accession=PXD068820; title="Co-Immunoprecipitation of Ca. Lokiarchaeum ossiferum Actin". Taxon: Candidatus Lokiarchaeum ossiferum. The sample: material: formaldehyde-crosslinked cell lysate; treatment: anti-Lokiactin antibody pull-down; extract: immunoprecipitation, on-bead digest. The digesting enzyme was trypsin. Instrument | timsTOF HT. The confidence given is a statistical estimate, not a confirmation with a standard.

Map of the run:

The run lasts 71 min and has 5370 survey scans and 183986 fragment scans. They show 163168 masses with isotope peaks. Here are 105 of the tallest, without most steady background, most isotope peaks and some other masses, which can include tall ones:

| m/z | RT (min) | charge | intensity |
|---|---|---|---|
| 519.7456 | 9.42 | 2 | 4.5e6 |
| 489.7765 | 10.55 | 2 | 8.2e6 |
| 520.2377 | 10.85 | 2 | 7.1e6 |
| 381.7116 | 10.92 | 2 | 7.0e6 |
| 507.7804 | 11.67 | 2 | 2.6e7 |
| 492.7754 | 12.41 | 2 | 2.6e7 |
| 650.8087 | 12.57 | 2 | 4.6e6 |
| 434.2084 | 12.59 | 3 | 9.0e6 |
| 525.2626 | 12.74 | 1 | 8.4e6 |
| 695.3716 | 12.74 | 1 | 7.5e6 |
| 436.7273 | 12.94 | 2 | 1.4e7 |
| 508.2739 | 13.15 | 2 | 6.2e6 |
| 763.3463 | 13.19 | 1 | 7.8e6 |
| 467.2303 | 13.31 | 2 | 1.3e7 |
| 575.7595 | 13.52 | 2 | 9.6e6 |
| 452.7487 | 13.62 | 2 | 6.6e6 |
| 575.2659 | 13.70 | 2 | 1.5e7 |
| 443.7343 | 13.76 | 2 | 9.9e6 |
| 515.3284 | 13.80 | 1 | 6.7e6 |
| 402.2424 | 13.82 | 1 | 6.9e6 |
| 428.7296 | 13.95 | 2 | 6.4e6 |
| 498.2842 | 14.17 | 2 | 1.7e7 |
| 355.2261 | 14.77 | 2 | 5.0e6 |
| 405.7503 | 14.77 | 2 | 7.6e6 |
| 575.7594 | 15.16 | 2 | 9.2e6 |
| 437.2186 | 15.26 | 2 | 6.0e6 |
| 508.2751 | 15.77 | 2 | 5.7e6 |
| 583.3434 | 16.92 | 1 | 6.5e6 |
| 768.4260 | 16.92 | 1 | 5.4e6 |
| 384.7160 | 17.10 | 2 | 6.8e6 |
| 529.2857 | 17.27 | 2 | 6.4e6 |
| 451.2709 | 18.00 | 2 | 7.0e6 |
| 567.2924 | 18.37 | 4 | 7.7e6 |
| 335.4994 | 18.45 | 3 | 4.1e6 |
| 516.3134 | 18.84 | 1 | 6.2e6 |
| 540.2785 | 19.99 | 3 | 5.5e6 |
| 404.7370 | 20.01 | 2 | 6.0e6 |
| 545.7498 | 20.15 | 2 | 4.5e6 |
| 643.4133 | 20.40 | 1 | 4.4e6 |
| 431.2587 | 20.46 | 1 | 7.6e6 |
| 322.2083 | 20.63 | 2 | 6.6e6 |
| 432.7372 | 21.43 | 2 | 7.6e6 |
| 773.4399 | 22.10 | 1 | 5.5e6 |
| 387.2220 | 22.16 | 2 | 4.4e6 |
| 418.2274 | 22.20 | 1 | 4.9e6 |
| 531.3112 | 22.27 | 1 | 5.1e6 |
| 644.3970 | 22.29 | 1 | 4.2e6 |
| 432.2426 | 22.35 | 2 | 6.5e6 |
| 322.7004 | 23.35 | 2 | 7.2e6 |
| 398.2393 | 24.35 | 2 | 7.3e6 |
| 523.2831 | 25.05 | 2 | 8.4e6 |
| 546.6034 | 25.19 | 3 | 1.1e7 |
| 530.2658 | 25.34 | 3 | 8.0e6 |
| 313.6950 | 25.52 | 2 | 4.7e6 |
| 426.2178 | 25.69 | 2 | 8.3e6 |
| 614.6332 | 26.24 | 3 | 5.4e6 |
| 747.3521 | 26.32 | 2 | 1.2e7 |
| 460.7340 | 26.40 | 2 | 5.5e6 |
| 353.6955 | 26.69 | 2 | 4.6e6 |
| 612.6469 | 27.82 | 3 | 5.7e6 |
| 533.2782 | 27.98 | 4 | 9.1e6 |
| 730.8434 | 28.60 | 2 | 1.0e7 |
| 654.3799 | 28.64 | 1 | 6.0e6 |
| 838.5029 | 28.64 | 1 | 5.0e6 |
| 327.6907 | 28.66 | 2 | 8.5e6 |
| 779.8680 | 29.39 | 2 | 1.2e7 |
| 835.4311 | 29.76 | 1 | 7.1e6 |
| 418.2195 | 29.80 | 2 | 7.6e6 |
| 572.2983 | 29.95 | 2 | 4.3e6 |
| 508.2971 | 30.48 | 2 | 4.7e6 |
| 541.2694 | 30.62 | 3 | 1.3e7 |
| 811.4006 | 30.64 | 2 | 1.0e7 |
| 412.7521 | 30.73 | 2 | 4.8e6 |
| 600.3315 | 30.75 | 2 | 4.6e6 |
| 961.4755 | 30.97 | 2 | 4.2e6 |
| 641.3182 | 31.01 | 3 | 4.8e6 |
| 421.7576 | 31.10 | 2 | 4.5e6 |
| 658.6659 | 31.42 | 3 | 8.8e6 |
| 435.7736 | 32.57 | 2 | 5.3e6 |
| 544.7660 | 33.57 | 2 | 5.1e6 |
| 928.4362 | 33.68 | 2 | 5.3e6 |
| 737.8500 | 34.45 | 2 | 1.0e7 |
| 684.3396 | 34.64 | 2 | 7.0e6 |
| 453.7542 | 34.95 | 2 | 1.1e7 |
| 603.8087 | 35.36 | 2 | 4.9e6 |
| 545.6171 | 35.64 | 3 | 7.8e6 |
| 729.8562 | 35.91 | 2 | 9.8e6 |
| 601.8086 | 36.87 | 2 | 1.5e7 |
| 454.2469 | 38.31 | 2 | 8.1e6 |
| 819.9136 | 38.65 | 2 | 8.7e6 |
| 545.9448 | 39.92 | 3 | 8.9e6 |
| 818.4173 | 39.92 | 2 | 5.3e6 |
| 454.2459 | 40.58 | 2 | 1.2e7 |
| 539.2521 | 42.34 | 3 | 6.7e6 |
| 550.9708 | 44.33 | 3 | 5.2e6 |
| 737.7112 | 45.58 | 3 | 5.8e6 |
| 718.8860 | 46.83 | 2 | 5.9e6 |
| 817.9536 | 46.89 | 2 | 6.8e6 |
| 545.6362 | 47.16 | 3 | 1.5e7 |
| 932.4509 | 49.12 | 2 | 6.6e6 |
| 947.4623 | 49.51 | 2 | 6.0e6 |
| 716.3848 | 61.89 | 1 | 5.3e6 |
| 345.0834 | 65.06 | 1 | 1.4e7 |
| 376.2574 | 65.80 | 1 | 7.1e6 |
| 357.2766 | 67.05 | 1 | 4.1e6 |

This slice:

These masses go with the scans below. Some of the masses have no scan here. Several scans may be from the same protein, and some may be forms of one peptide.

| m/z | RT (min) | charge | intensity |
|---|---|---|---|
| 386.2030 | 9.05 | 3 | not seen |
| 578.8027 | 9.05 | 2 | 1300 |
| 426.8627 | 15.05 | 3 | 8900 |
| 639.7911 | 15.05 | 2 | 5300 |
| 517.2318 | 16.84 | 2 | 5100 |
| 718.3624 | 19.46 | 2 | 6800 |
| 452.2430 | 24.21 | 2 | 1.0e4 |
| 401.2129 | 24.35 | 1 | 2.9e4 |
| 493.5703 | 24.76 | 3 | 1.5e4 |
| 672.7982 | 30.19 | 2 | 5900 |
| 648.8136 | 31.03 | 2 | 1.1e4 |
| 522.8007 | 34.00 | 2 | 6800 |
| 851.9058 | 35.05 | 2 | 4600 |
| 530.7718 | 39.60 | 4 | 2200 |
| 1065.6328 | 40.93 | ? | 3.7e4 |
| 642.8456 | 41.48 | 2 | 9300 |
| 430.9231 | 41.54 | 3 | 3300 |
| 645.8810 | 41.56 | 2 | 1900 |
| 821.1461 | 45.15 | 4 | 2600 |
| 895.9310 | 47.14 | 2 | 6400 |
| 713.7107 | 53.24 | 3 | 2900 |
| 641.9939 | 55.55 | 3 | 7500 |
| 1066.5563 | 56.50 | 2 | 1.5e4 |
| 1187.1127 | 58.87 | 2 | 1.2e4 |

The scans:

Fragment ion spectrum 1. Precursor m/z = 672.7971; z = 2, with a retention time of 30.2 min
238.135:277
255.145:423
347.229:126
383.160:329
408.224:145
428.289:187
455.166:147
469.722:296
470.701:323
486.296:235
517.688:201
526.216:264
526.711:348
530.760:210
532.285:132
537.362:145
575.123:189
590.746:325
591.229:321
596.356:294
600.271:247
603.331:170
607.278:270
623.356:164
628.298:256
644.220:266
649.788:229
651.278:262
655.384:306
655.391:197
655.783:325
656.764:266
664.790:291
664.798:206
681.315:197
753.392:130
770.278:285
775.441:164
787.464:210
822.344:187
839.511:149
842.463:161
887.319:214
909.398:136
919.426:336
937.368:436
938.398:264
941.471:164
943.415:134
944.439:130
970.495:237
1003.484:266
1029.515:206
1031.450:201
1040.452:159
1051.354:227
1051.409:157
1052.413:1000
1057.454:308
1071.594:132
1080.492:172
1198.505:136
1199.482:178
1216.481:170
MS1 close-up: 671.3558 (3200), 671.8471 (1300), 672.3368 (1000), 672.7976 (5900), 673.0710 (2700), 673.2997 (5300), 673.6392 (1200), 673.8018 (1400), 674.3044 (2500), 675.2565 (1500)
Interpretation: MREEFEDNFK (99%)
Fragment matches: 408.224 [y3] | 517.688 [b8-NH3++] | 526.216 [b8++] | 590.746 [b9-H2O++] | 591.229 [b9-NH3++] | 607.278 [y9++] | 822.344 [b6] | 937.368 [b7] | 1051.409 [b8] | 1057.454 [y8] | 1198.505 [b9]

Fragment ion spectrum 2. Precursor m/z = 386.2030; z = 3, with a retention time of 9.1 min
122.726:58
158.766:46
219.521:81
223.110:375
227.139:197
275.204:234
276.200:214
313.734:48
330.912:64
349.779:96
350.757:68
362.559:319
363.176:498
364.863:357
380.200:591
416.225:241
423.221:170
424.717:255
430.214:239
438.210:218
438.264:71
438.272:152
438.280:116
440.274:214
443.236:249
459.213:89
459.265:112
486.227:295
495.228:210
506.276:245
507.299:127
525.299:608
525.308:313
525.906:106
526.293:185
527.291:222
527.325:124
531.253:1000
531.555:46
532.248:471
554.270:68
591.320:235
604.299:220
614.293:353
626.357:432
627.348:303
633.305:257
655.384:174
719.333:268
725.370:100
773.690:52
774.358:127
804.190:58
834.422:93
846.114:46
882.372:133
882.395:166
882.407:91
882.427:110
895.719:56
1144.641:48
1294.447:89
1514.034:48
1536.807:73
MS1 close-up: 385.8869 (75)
Interpretation: TRTGDTSYKK (99%)
Fragment matches: 275.204 [y2] | 380.200 [p-H2O+++] | 416.225 [b4] | 438.272 [y3] | 507.299 [y4-H2O] | 525.299 [y4] | 531.253 [b5] | 614.293 [b6-H2O] | 626.357 [y5] | 719.333 [b7] | 882.395 [b8] | 882.427 [y8-NH3]

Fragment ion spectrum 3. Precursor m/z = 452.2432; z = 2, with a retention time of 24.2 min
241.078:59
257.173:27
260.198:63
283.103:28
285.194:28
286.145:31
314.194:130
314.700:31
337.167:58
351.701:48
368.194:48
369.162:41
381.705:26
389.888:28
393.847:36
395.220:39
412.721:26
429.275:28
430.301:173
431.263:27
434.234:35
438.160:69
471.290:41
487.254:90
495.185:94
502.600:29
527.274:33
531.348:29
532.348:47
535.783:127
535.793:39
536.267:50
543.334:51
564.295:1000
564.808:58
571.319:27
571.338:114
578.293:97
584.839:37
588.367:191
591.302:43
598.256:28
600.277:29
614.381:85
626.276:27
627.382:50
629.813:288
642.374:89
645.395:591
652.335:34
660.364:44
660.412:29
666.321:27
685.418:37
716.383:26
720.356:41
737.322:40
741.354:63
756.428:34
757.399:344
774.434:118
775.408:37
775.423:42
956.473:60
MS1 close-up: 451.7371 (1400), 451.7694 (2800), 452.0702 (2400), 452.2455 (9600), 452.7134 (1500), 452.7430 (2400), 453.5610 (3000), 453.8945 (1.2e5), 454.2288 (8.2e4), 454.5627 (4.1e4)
Interpretation: EEGGTGILK (98%)
Fragment matches: 241.078 [b2-H2O] | 257.173 [y5-H2O++] | 260.198 [y2] | 314.194 [y7-H2O++] | 430.301 [y4] | 531.348 [y5] | 571.338 [y6-NH3] | 588.367 [y6] | 626.276 [b7-H2O] | 627.382 [y7-H2O] | 645.395 [y7] | 756.428 [y8-H2O] | 757.399 [y8-NH3] | 774.434 [y8]

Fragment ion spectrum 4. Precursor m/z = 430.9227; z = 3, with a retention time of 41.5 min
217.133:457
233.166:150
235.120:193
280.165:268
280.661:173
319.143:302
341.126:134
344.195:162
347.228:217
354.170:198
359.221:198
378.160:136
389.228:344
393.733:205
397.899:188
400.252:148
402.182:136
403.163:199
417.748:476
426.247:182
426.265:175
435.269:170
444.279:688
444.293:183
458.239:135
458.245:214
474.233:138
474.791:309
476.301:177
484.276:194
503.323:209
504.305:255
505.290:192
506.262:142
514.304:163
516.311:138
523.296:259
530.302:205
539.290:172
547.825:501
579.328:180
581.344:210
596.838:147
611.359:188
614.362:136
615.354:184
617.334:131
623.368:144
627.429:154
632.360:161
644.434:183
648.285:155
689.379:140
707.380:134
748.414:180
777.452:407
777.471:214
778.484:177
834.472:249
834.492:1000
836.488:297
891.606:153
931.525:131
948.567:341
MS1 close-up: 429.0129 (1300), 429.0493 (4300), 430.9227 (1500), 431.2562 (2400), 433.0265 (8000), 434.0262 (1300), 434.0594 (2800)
Interpretation: VPFIGPVHPSIK (99%)
Fragment matches: 344.195 [b3] | 347.228 [y3] | 389.228 [y7++] | 417.748 [y8++] | 426.265 [y4-H2O] | 444.279 [y4] | 514.304 [b5] | 547.825 [y10++] | 581.344 [y5] | 611.359 [b6] | 777.471 [y7] | 834.492 [y8]

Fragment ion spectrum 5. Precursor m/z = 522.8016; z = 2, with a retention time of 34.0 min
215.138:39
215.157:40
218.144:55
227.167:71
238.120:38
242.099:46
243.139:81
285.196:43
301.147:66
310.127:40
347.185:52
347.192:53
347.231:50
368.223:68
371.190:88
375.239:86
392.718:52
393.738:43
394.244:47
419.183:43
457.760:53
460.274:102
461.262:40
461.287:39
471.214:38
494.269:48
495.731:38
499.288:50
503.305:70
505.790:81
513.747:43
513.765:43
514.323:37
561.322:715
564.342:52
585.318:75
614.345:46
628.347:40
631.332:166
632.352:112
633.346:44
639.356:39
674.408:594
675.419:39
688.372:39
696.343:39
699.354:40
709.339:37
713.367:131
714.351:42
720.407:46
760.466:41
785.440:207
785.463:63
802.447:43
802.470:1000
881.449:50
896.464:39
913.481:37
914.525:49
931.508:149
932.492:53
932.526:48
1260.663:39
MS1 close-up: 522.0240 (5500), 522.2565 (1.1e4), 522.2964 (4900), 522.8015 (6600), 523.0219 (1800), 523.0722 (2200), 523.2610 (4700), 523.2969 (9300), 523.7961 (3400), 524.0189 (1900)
Interpretation: LEQITLEAK (99%)
Fragment matches: 215.138 [a2] | 347.192 [y3] | 371.190 [b3] | 460.274 [y4] | 561.322 [y5] | 585.318 [b5] | 674.408 [y6] | 785.440 [y7-NH3] | 802.470 [y7] | 881.449 [b8-NH3] | 931.508 [y8]

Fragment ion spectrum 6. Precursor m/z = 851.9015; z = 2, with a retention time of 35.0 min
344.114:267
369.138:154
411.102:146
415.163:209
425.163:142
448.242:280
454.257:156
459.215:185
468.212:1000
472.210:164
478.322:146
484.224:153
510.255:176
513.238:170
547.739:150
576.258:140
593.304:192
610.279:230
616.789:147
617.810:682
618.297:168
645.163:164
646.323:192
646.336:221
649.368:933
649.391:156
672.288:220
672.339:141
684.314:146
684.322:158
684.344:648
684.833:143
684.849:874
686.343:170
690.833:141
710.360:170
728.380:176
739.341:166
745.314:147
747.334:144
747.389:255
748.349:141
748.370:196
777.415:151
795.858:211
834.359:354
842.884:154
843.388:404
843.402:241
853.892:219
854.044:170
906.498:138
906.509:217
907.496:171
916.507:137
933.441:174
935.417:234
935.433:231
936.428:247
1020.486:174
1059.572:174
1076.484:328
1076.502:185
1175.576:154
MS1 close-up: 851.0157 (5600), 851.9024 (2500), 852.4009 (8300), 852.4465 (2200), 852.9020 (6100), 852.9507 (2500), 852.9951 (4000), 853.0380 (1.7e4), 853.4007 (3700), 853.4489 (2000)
Interpretation: NDNALVELSYEHNGK (90%)
Fragment matches: 344.114 [b3] | 415.163 [b4] | 610.279 [b6-NH3] | 684.314 [b12-H2O++] | 747.334 [y6] | 834.359 [y7] | 842.884 [p-H2O++] | 843.388 [p-NH3++] | 1076.502 [y9] | 1175.576 [y10]

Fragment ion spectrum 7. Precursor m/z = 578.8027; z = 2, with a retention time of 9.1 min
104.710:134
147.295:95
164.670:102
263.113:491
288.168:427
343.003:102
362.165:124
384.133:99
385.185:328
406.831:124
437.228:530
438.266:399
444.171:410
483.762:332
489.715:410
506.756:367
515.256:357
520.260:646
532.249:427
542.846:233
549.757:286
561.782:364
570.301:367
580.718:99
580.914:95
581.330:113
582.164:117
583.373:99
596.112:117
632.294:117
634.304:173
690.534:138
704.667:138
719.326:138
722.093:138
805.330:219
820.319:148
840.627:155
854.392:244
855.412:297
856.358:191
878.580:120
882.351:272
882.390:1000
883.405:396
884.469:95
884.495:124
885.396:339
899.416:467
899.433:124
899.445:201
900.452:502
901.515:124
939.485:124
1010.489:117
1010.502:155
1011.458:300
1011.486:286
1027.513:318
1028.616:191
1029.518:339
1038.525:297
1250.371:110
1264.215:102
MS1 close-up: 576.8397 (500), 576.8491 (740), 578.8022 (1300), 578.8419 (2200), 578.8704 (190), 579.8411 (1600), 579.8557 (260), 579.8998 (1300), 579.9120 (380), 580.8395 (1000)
The same neutral mass as scan 2, at another charge and at about the same time. Shared peaks include that scan's b7, b8 and y3.
Interpretation: TRTGDTSYKK (90%)
Fragment matches: 438.266 [y3] | 632.294 [b6] | 719.326 [b7] | 854.392 [a8] | 882.390 [b8] | 899.445 [y8] | 1010.489 [b9] | 1038.525 [y9-NH3]

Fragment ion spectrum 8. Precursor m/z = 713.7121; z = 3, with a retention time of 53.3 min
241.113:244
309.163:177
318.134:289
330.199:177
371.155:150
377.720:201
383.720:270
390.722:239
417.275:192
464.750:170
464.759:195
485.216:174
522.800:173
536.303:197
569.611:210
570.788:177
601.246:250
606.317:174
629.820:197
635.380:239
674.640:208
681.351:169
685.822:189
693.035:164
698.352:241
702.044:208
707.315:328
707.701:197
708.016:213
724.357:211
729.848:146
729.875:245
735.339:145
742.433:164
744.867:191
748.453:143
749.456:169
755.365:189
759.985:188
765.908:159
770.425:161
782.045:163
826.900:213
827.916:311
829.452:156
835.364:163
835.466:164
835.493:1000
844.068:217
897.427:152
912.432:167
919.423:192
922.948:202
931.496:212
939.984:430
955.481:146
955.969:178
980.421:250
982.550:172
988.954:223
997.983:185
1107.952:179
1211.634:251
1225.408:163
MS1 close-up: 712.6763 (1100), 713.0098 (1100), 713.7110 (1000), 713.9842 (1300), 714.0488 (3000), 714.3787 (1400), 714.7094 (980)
Interpretation: FLRPQQGTDNFSIVIFEK (90%)
Fragment matches: 464.750 [b8++] | 536.303 [y4] | 606.317 [y10++] | 635.380 [y5] | 707.701 [p-H2O+++] | 742.433 [a6] | 748.453 [y6] | 770.425 [b6] | 835.493 [y7] | 939.984 [y16++] | 982.550 [y8] | 1211.634 [y10]

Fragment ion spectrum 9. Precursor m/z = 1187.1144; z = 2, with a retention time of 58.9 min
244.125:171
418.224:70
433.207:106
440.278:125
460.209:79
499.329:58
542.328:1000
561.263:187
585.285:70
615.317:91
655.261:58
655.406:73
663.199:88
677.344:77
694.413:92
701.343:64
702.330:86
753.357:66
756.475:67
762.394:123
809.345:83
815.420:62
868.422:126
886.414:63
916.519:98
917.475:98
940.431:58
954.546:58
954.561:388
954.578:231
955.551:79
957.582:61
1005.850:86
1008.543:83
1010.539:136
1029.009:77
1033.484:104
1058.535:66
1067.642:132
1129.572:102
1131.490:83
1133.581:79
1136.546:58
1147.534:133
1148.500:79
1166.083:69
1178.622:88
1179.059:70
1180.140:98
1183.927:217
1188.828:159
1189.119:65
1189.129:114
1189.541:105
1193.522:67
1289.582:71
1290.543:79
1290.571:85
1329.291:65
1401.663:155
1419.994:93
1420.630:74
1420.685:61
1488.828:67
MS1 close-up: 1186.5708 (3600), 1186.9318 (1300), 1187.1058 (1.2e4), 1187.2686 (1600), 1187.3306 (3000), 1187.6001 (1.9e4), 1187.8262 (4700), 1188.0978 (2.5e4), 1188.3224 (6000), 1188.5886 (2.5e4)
Interpretation: IDTEELNAFDGTLPTTIPIANK (90%)
Fragment matches: 244.125 [y2-NH3] | 542.328 [y5] | 655.406 [y6] | 701.343 [b6] | 886.414 [b8] | 954.561 [y9] | 1033.484 [b9] | 1067.642 [y10] | 1131.490 [b10-NH3] | 1148.500 [b10] | 1401.663 [b13-H2O]

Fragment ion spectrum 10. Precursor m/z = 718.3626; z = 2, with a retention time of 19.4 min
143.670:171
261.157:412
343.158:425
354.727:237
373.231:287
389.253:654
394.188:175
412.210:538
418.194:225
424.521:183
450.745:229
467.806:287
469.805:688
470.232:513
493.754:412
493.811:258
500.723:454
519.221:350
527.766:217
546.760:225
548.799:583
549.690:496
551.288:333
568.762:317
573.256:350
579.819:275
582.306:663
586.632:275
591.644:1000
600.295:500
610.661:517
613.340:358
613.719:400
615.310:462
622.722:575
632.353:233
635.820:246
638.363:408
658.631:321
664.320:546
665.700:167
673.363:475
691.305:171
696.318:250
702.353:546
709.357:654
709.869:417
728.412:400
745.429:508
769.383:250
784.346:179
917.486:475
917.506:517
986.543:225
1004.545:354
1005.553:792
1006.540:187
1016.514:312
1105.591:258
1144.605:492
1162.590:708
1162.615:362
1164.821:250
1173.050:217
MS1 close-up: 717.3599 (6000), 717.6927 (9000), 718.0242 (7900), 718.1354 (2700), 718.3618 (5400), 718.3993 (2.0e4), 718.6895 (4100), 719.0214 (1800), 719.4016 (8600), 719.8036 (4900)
Interpretation: C[Carbamidomethyl]IGTSATIQDNKK (99%)
Fragment matches: 389.253 [y3] | 450.745 [y8-NH3++] | 519.221 [b5] | 615.310 [y5-NH3] | 632.353 [y5] | 638.363 [y12++] | 691.305 [b7] | 709.357 [p-H2O++] | 709.869 [p-NH3++] | 728.412 [y6-NH3] | 745.429 [y6] | 917.506 [y8] | 986.543 [y9-H2O] | 1004.545 [y9] | 1105.591 [y10] | 1144.605 [y11-H2O] | 1162.615 [y11]

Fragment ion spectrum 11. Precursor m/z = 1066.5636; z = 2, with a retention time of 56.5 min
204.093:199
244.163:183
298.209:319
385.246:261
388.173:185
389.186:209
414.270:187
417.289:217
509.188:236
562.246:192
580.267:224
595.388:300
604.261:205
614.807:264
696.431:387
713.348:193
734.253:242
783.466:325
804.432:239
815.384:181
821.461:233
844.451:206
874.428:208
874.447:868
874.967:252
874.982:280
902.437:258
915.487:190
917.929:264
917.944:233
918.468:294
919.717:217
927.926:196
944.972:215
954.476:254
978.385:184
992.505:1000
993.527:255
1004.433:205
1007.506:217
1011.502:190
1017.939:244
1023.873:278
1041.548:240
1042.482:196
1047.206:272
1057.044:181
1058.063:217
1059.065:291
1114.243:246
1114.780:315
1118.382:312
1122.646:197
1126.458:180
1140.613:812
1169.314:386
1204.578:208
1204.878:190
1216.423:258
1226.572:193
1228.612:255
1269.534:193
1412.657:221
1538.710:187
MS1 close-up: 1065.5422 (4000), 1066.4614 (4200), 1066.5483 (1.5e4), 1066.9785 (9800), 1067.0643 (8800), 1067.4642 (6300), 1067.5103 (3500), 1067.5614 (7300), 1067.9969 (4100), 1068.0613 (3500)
Interpretation: LLASPLTSEEVGDEFQLGVK (90%)
Fragment matches: 298.209 [b3] | 385.246 [b4] | 595.388 [b6] | 696.431 [b7] | 783.466 [b8] | 874.447 [y16++] | 917.944 [y17++] | 918.468 [y8-NH3] | 944.972 [y18-NH3++] | 992.505 [y9] | 1041.548 [b10] | 1058.063 [p-NH3++] | 1140.613 [b11]

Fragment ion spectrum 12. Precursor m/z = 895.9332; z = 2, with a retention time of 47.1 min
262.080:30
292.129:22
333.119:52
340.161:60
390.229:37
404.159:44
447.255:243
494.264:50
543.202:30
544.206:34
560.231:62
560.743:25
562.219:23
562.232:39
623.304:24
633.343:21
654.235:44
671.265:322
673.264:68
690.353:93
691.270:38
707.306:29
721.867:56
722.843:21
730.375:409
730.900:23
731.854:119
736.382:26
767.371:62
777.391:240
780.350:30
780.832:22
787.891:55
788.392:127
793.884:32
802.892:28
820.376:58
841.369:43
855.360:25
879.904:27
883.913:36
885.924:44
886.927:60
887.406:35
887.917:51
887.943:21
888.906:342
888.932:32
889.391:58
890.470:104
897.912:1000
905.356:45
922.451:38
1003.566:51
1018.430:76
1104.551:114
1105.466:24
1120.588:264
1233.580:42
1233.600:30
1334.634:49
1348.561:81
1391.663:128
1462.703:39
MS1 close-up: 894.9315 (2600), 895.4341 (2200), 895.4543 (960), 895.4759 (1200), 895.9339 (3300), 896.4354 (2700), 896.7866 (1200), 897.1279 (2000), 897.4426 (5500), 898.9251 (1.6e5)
Interpretation: DTDPNQPSSIIEFAEK (99%)
Fragment matches: 340.161 [int PNQ] | 494.264 [y4] | 543.202 [b5] | 623.304 [y5] | 654.235 [b6-NH3] | 671.265 [b6] | 721.867 [y13-NH3++] | 730.375 [y13++] | 736.382 [y6] | 787.891 [y14++] | 855.360 [b8] | 886.927 [p-H2O++] | 887.406 [p-NH3++] | 1120.588 [y10]

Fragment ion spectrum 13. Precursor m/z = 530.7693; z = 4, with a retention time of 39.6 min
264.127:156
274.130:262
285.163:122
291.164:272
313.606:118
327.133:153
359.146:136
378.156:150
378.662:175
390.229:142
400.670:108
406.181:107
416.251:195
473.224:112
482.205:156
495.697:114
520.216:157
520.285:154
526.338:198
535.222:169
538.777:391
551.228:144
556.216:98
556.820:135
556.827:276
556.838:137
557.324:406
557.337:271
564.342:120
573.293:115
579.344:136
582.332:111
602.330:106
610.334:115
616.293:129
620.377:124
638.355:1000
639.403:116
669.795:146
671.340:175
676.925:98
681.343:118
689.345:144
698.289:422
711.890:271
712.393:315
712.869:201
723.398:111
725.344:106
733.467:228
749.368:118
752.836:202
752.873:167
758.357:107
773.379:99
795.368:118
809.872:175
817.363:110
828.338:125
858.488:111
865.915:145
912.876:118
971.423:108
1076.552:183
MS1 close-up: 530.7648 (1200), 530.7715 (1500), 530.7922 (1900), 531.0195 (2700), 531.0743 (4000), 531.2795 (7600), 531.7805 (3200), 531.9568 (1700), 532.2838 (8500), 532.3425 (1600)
Interpretation: GPHDQYFYQRPDLIVSGK (90%)
Fragment matches: 274.130 [b3-H2O] | 291.164 [y3] | 390.229 [y4] | 535.222 [b5] | 556.827 [y10++] | 638.355 [y11++] | 698.289 [b6] | 711.890 [y12++] | 712.393 [y12++ iso1] | 752.836 [b12++] | 828.338 [b7-NH3] | 865.915 [b14++]

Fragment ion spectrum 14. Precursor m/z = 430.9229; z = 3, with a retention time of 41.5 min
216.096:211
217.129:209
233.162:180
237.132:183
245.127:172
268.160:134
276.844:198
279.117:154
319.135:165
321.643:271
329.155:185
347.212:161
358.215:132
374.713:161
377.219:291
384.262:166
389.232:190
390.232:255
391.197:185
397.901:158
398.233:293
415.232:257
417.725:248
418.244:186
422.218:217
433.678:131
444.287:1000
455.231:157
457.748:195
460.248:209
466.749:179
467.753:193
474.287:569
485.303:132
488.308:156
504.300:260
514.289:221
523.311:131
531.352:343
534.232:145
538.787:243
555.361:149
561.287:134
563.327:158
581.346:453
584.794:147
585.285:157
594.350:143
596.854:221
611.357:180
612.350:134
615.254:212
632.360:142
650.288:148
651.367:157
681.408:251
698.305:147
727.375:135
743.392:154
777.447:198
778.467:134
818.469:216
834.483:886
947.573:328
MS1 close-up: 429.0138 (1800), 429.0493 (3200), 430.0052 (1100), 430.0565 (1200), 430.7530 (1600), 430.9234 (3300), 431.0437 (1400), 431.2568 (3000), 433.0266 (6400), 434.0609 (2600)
The same precursor as scan 4 and at about the same time. Recurring here: scan 4's b6, y4, y5, y7++ and y8.
Interpretation: VPFIGPVHPSIK (99%)
Fragment matches: 358.215 [int PFI] | 389.232 [y7++] | 397.901 [y11+++] | 415.232 [b8-H2O++] | 444.287 [y4] | 474.287 [y9++] | 563.327 [y5-H2O] | 581.346 [y5] | 611.357 [b6] | 777.447 [y7] | 834.483 [y8] | 947.573 [y9]

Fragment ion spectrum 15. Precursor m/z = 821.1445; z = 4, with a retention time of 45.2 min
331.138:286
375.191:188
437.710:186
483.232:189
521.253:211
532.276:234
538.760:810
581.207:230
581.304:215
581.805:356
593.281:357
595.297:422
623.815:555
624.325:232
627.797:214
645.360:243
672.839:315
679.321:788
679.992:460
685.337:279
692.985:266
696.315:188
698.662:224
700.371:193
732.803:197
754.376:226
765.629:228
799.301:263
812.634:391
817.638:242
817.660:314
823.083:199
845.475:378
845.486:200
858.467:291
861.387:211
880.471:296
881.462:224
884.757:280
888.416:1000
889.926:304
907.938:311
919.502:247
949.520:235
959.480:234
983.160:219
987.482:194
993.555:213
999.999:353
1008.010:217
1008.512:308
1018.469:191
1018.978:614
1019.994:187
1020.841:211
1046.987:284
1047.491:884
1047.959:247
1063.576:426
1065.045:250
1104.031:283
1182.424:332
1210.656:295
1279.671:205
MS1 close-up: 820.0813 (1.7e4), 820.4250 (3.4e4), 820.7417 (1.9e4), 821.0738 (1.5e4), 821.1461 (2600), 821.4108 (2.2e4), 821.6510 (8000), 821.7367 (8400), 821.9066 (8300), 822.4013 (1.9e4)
Interpretation: GHDIHSSLTQLGPYPTIDGNVIC[Carbamidomethyl]HETEYK (60%); or something else (40%)
Fragment matches: 538.760 [b10++] | 595.297 [b11++] | 623.815 [b12++] | 679.321 [y17+++] | 888.416 [y15++] | 1018.469 [y17++] | 1046.987 [y18++]

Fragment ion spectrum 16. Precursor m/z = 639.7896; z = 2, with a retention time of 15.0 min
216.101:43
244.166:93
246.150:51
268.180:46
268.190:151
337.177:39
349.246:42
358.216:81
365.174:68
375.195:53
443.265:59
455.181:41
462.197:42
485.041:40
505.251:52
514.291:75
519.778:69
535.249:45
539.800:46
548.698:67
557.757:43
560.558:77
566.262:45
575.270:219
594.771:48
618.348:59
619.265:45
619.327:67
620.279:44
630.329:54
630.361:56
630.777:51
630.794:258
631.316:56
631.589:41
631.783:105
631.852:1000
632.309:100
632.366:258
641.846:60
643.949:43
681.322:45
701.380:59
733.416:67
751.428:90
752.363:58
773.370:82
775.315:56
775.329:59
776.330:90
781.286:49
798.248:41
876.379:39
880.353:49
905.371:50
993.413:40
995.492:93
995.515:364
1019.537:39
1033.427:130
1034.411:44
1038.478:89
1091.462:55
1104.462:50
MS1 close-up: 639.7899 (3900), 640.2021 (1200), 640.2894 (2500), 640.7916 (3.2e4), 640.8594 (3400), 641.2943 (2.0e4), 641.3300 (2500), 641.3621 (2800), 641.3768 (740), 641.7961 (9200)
Interpretation: ERITC[Carbamidomethyl]DEEAR (90%)
Fragment matches: 375.195 [y3] | 566.262 [y9-H2O++] | 575.270 [y9++] | 619.265 [y5] | 630.777 [p-H2O++] | 775.329 [b6] | 880.353 [y7] | 993.413 [y8] | 1033.427 [b8] | 1104.462 [b9]

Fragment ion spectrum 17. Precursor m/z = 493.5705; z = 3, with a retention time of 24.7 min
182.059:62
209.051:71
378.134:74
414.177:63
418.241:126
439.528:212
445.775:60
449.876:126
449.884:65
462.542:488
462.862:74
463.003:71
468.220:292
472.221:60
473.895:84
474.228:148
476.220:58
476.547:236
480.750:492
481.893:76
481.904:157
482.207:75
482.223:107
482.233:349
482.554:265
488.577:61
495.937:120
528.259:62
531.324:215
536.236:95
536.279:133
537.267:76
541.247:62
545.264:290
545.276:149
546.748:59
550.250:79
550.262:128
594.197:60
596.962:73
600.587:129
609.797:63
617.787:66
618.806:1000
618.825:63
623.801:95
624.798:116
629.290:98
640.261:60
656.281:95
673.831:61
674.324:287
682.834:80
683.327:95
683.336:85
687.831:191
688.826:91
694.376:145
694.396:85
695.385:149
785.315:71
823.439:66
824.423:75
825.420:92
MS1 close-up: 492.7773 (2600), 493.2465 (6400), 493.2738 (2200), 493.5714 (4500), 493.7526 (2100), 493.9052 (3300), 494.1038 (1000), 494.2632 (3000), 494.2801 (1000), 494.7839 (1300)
Interpretation: NQFEHEYLDRK (99%)
Fragment matches: 414.177 [int FEH] | 418.241 [y3] | 480.750 [y7++] | 531.324 [y4] | 545.264 [y8++] | 609.797 [y9-H2O++] | 618.806 [y9++] | 656.281 [b5] | 673.831 [y10-H2O++] | 674.324 [y10-NH3++] | 682.834 [y10++] | 683.336 [y10++ iso1] | 694.396 [y5] | 785.315 [b6] | 823.439 [y6]

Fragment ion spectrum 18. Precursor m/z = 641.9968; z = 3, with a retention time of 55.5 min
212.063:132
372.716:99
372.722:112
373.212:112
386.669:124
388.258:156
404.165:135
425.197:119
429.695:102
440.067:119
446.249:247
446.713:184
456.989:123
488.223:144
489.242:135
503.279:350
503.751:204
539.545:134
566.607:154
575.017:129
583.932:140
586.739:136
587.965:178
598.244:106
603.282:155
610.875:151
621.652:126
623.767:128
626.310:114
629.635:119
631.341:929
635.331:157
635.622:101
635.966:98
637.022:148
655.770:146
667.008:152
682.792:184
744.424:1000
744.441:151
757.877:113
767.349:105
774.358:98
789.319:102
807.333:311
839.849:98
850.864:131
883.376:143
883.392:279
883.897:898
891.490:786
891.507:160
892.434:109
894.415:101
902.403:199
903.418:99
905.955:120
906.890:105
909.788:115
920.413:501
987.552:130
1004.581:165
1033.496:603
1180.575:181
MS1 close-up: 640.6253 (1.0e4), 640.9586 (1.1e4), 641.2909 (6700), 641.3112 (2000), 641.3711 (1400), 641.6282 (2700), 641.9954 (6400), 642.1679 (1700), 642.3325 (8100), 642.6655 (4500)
Interpretation: FEYHETILFLQDQLK (99%)
Fragment matches: 372.716 [y6++] | 388.258 [y3] | 404.165 [b6++] | 446.249 [y7++] | 503.279 [y4] | 631.341 [y5] | 744.424 [y6] | 789.319 [b6-H2O] | 807.333 [b6] | 891.490 [y7] | 902.403 [b7-H2O] | 920.413 [b7] | 987.552 [y8-NH3] | 1004.581 [y8] | 1033.496 [b8] | 1180.575 [b9]

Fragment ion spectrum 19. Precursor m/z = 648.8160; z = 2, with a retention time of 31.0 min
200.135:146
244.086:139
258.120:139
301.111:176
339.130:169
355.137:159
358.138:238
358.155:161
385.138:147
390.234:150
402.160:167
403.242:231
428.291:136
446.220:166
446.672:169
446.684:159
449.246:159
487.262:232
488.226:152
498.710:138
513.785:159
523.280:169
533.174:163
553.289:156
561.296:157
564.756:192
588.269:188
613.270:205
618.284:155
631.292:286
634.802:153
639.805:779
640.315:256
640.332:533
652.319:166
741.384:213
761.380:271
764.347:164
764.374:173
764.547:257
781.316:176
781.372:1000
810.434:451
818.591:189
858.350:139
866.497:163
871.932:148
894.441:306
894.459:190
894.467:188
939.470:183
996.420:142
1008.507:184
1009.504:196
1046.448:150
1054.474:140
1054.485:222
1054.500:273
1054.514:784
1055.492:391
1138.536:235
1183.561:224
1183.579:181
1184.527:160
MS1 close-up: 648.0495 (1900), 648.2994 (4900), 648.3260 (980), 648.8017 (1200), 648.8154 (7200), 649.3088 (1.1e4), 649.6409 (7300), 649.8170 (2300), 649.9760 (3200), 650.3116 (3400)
Interpretation: no confident match

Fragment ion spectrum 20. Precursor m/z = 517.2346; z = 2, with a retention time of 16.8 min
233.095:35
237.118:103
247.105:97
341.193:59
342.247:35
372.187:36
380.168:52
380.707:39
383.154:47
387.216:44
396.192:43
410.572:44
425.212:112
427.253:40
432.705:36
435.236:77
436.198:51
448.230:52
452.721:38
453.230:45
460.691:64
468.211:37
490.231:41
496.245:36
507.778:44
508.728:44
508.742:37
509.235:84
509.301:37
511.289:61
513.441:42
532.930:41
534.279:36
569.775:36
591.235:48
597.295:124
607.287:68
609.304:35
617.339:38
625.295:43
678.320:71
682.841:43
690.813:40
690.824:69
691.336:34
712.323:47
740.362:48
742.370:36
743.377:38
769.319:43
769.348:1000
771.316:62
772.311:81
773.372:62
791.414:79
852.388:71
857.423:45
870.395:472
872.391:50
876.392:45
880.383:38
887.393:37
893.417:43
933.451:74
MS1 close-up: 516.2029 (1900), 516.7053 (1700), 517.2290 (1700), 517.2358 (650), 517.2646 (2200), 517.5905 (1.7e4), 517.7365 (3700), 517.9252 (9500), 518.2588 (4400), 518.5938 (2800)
Interpretation: YTGDTAYSR (99%)
Fragment matches: 247.105 [b2-H2O] | 425.212 [y3] | 496.245 [y4] | 591.235 [b6-H2O] | 597.295 [y5] | 712.323 [y6] | 769.348 [y7] | 772.311 [b7] | 852.388 [y8-H2O] | 870.395 [y8]

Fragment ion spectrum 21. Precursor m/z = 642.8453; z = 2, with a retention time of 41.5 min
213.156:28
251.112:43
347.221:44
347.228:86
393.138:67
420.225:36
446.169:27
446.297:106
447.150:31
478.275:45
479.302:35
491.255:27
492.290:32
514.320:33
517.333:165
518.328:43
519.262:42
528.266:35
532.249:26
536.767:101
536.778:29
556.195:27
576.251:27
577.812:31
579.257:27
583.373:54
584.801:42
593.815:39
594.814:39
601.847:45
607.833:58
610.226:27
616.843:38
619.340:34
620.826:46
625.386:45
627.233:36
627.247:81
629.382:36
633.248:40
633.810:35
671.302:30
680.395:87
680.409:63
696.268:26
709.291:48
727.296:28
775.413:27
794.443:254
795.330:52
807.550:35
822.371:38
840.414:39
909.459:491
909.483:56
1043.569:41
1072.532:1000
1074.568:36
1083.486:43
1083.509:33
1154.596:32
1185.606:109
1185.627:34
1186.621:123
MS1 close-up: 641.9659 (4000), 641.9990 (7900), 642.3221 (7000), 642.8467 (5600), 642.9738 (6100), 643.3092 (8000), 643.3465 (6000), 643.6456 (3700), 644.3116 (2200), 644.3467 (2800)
Interpretation: VLYDNYAVSLK (99%)
Fragment matches: 213.156 [b2] | 347.228 [y3] | 393.138 [int YDN] | 446.297 [y4] | 491.255 [b4] | 517.333 [y5] | 528.266 [y9-NH3++] | 536.767 [y9++] | 584.801 [y10-NH3++] | 680.395 [y6] | 794.443 [y7] | 822.371 [b7-NH3] | 909.459 [y8] | 1072.532 [y9] | 1185.606 [y10]

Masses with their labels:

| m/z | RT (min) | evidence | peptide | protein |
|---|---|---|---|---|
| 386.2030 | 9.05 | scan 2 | TRTGDTSYKK | ATP-dependent RNA helicase SrmB (A0ABY6HL95) |
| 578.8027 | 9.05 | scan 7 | TRTGDTSYKK | ATP-dependent RNA helicase SrmB (A0ABY6HL95) |
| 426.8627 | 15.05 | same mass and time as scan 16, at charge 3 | ERITC[Carbamidomethyl]DEEAR | ATP-dependent RNA helicase SrmB (A0ABY6HL95) |
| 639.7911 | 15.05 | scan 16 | ERITC[Carbamidomethyl]DEEAR | ATP-dependent RNA helicase SrmB (A0ABY6HL95) |
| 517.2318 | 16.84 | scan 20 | YTGDTAYSR | ATP-dependent RNA helicase SrmB (A0ABY6HL95) |
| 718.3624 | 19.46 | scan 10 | C[Carbamidomethyl]IGTSATIQDNKK | ATP-dependent RNA helicase SrmB (A0ABY6HL95) |
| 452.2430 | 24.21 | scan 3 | EEGGTGILK | ATP-dependent RNA helicase SrmB (A0ABY6HL95) |
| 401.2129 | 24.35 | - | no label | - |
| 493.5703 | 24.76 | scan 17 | NQFEHEYLDRK | ATP-dependent RNA helicase SrmB (A0ABY6HL95) |
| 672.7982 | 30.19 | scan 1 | MREEFEDNFK | ATP-dependent RNA helicase SrmB (A0ABY6HL95) |
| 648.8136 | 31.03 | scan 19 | no label | - |
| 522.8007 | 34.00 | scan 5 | LEQITLEAK | ATP-dependent RNA helicase SrmB (A0ABY6HL95) |
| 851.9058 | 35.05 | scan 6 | NDNALVELSYEHNGK | ATP-dependent RNA helicase SrmB (A0ABY6HL95) |
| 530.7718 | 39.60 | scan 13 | GPHDQYFYQRPDLIVSGK | ATP-dependent RNA helicase SrmB (A0ABY6HL95) |
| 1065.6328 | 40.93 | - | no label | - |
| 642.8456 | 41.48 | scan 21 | VLYDNYAVSLK | ATP-dependent RNA helicase SrmB (A0ABY6HL95) |
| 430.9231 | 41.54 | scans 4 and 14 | VPFIGPVHPSIK | ATP-dependent RNA helicase SrmB (A0ABY6HL95) |
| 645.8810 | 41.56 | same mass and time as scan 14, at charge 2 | VPFIGPVHPSIK | ATP-dependent RNA helicase SrmB (A0ABY6HL95) |
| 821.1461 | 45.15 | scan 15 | GHDIHSSLTQLGPYPTIDGNVIC[Carbamidomethyl]HETEYK (uncertain) | ATP-dependent RNA helicase SrmB (A0ABY6HL95), if the peptide is right |
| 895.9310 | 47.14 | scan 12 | DTDPNQPSSIIEFAEK | ATP-dependent RNA helicase SrmB (A0ABY6HL95) |
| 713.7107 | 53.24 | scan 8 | FLRPQQGTDNFSIVIFEK | ATP-dependent RNA helicase SrmB (A0ABY6HL95) |
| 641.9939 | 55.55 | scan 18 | FEYHETILFLQDQLK | ATP-dependent RNA helicase SrmB (A0ABY6HL95) |
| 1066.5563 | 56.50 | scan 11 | LLASPLTSEEVGDEFQLGVK | ATP-dependent RNA helicase SrmB (A0ABY6HL95) |
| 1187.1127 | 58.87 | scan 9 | IDTEELNAFDGTLPTTIPIANK | ATP-dependent RNA helicase SrmB (A0ABY6HL95) |

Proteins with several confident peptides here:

- Scans 1, 2, 3, 4, 5, 6, 7, 8, 9, 10, 11, 12, 13, 14, 16, 17, 18, 20 and 21: 17 peptides of ATP-dependent RNA helicase SrmB (NEF87_000481, A0ABY6HL95). These scans cover residues 177-185, 285-313, 348-404, 862-872, 1007-1016, 1083-1100, 1230-1239, 1391-1400, 1427-1441, 1516-1527, 1558-1584, 1633-1643 and 1652-1660 of its 1783 residues. Scan 15 may belong here too.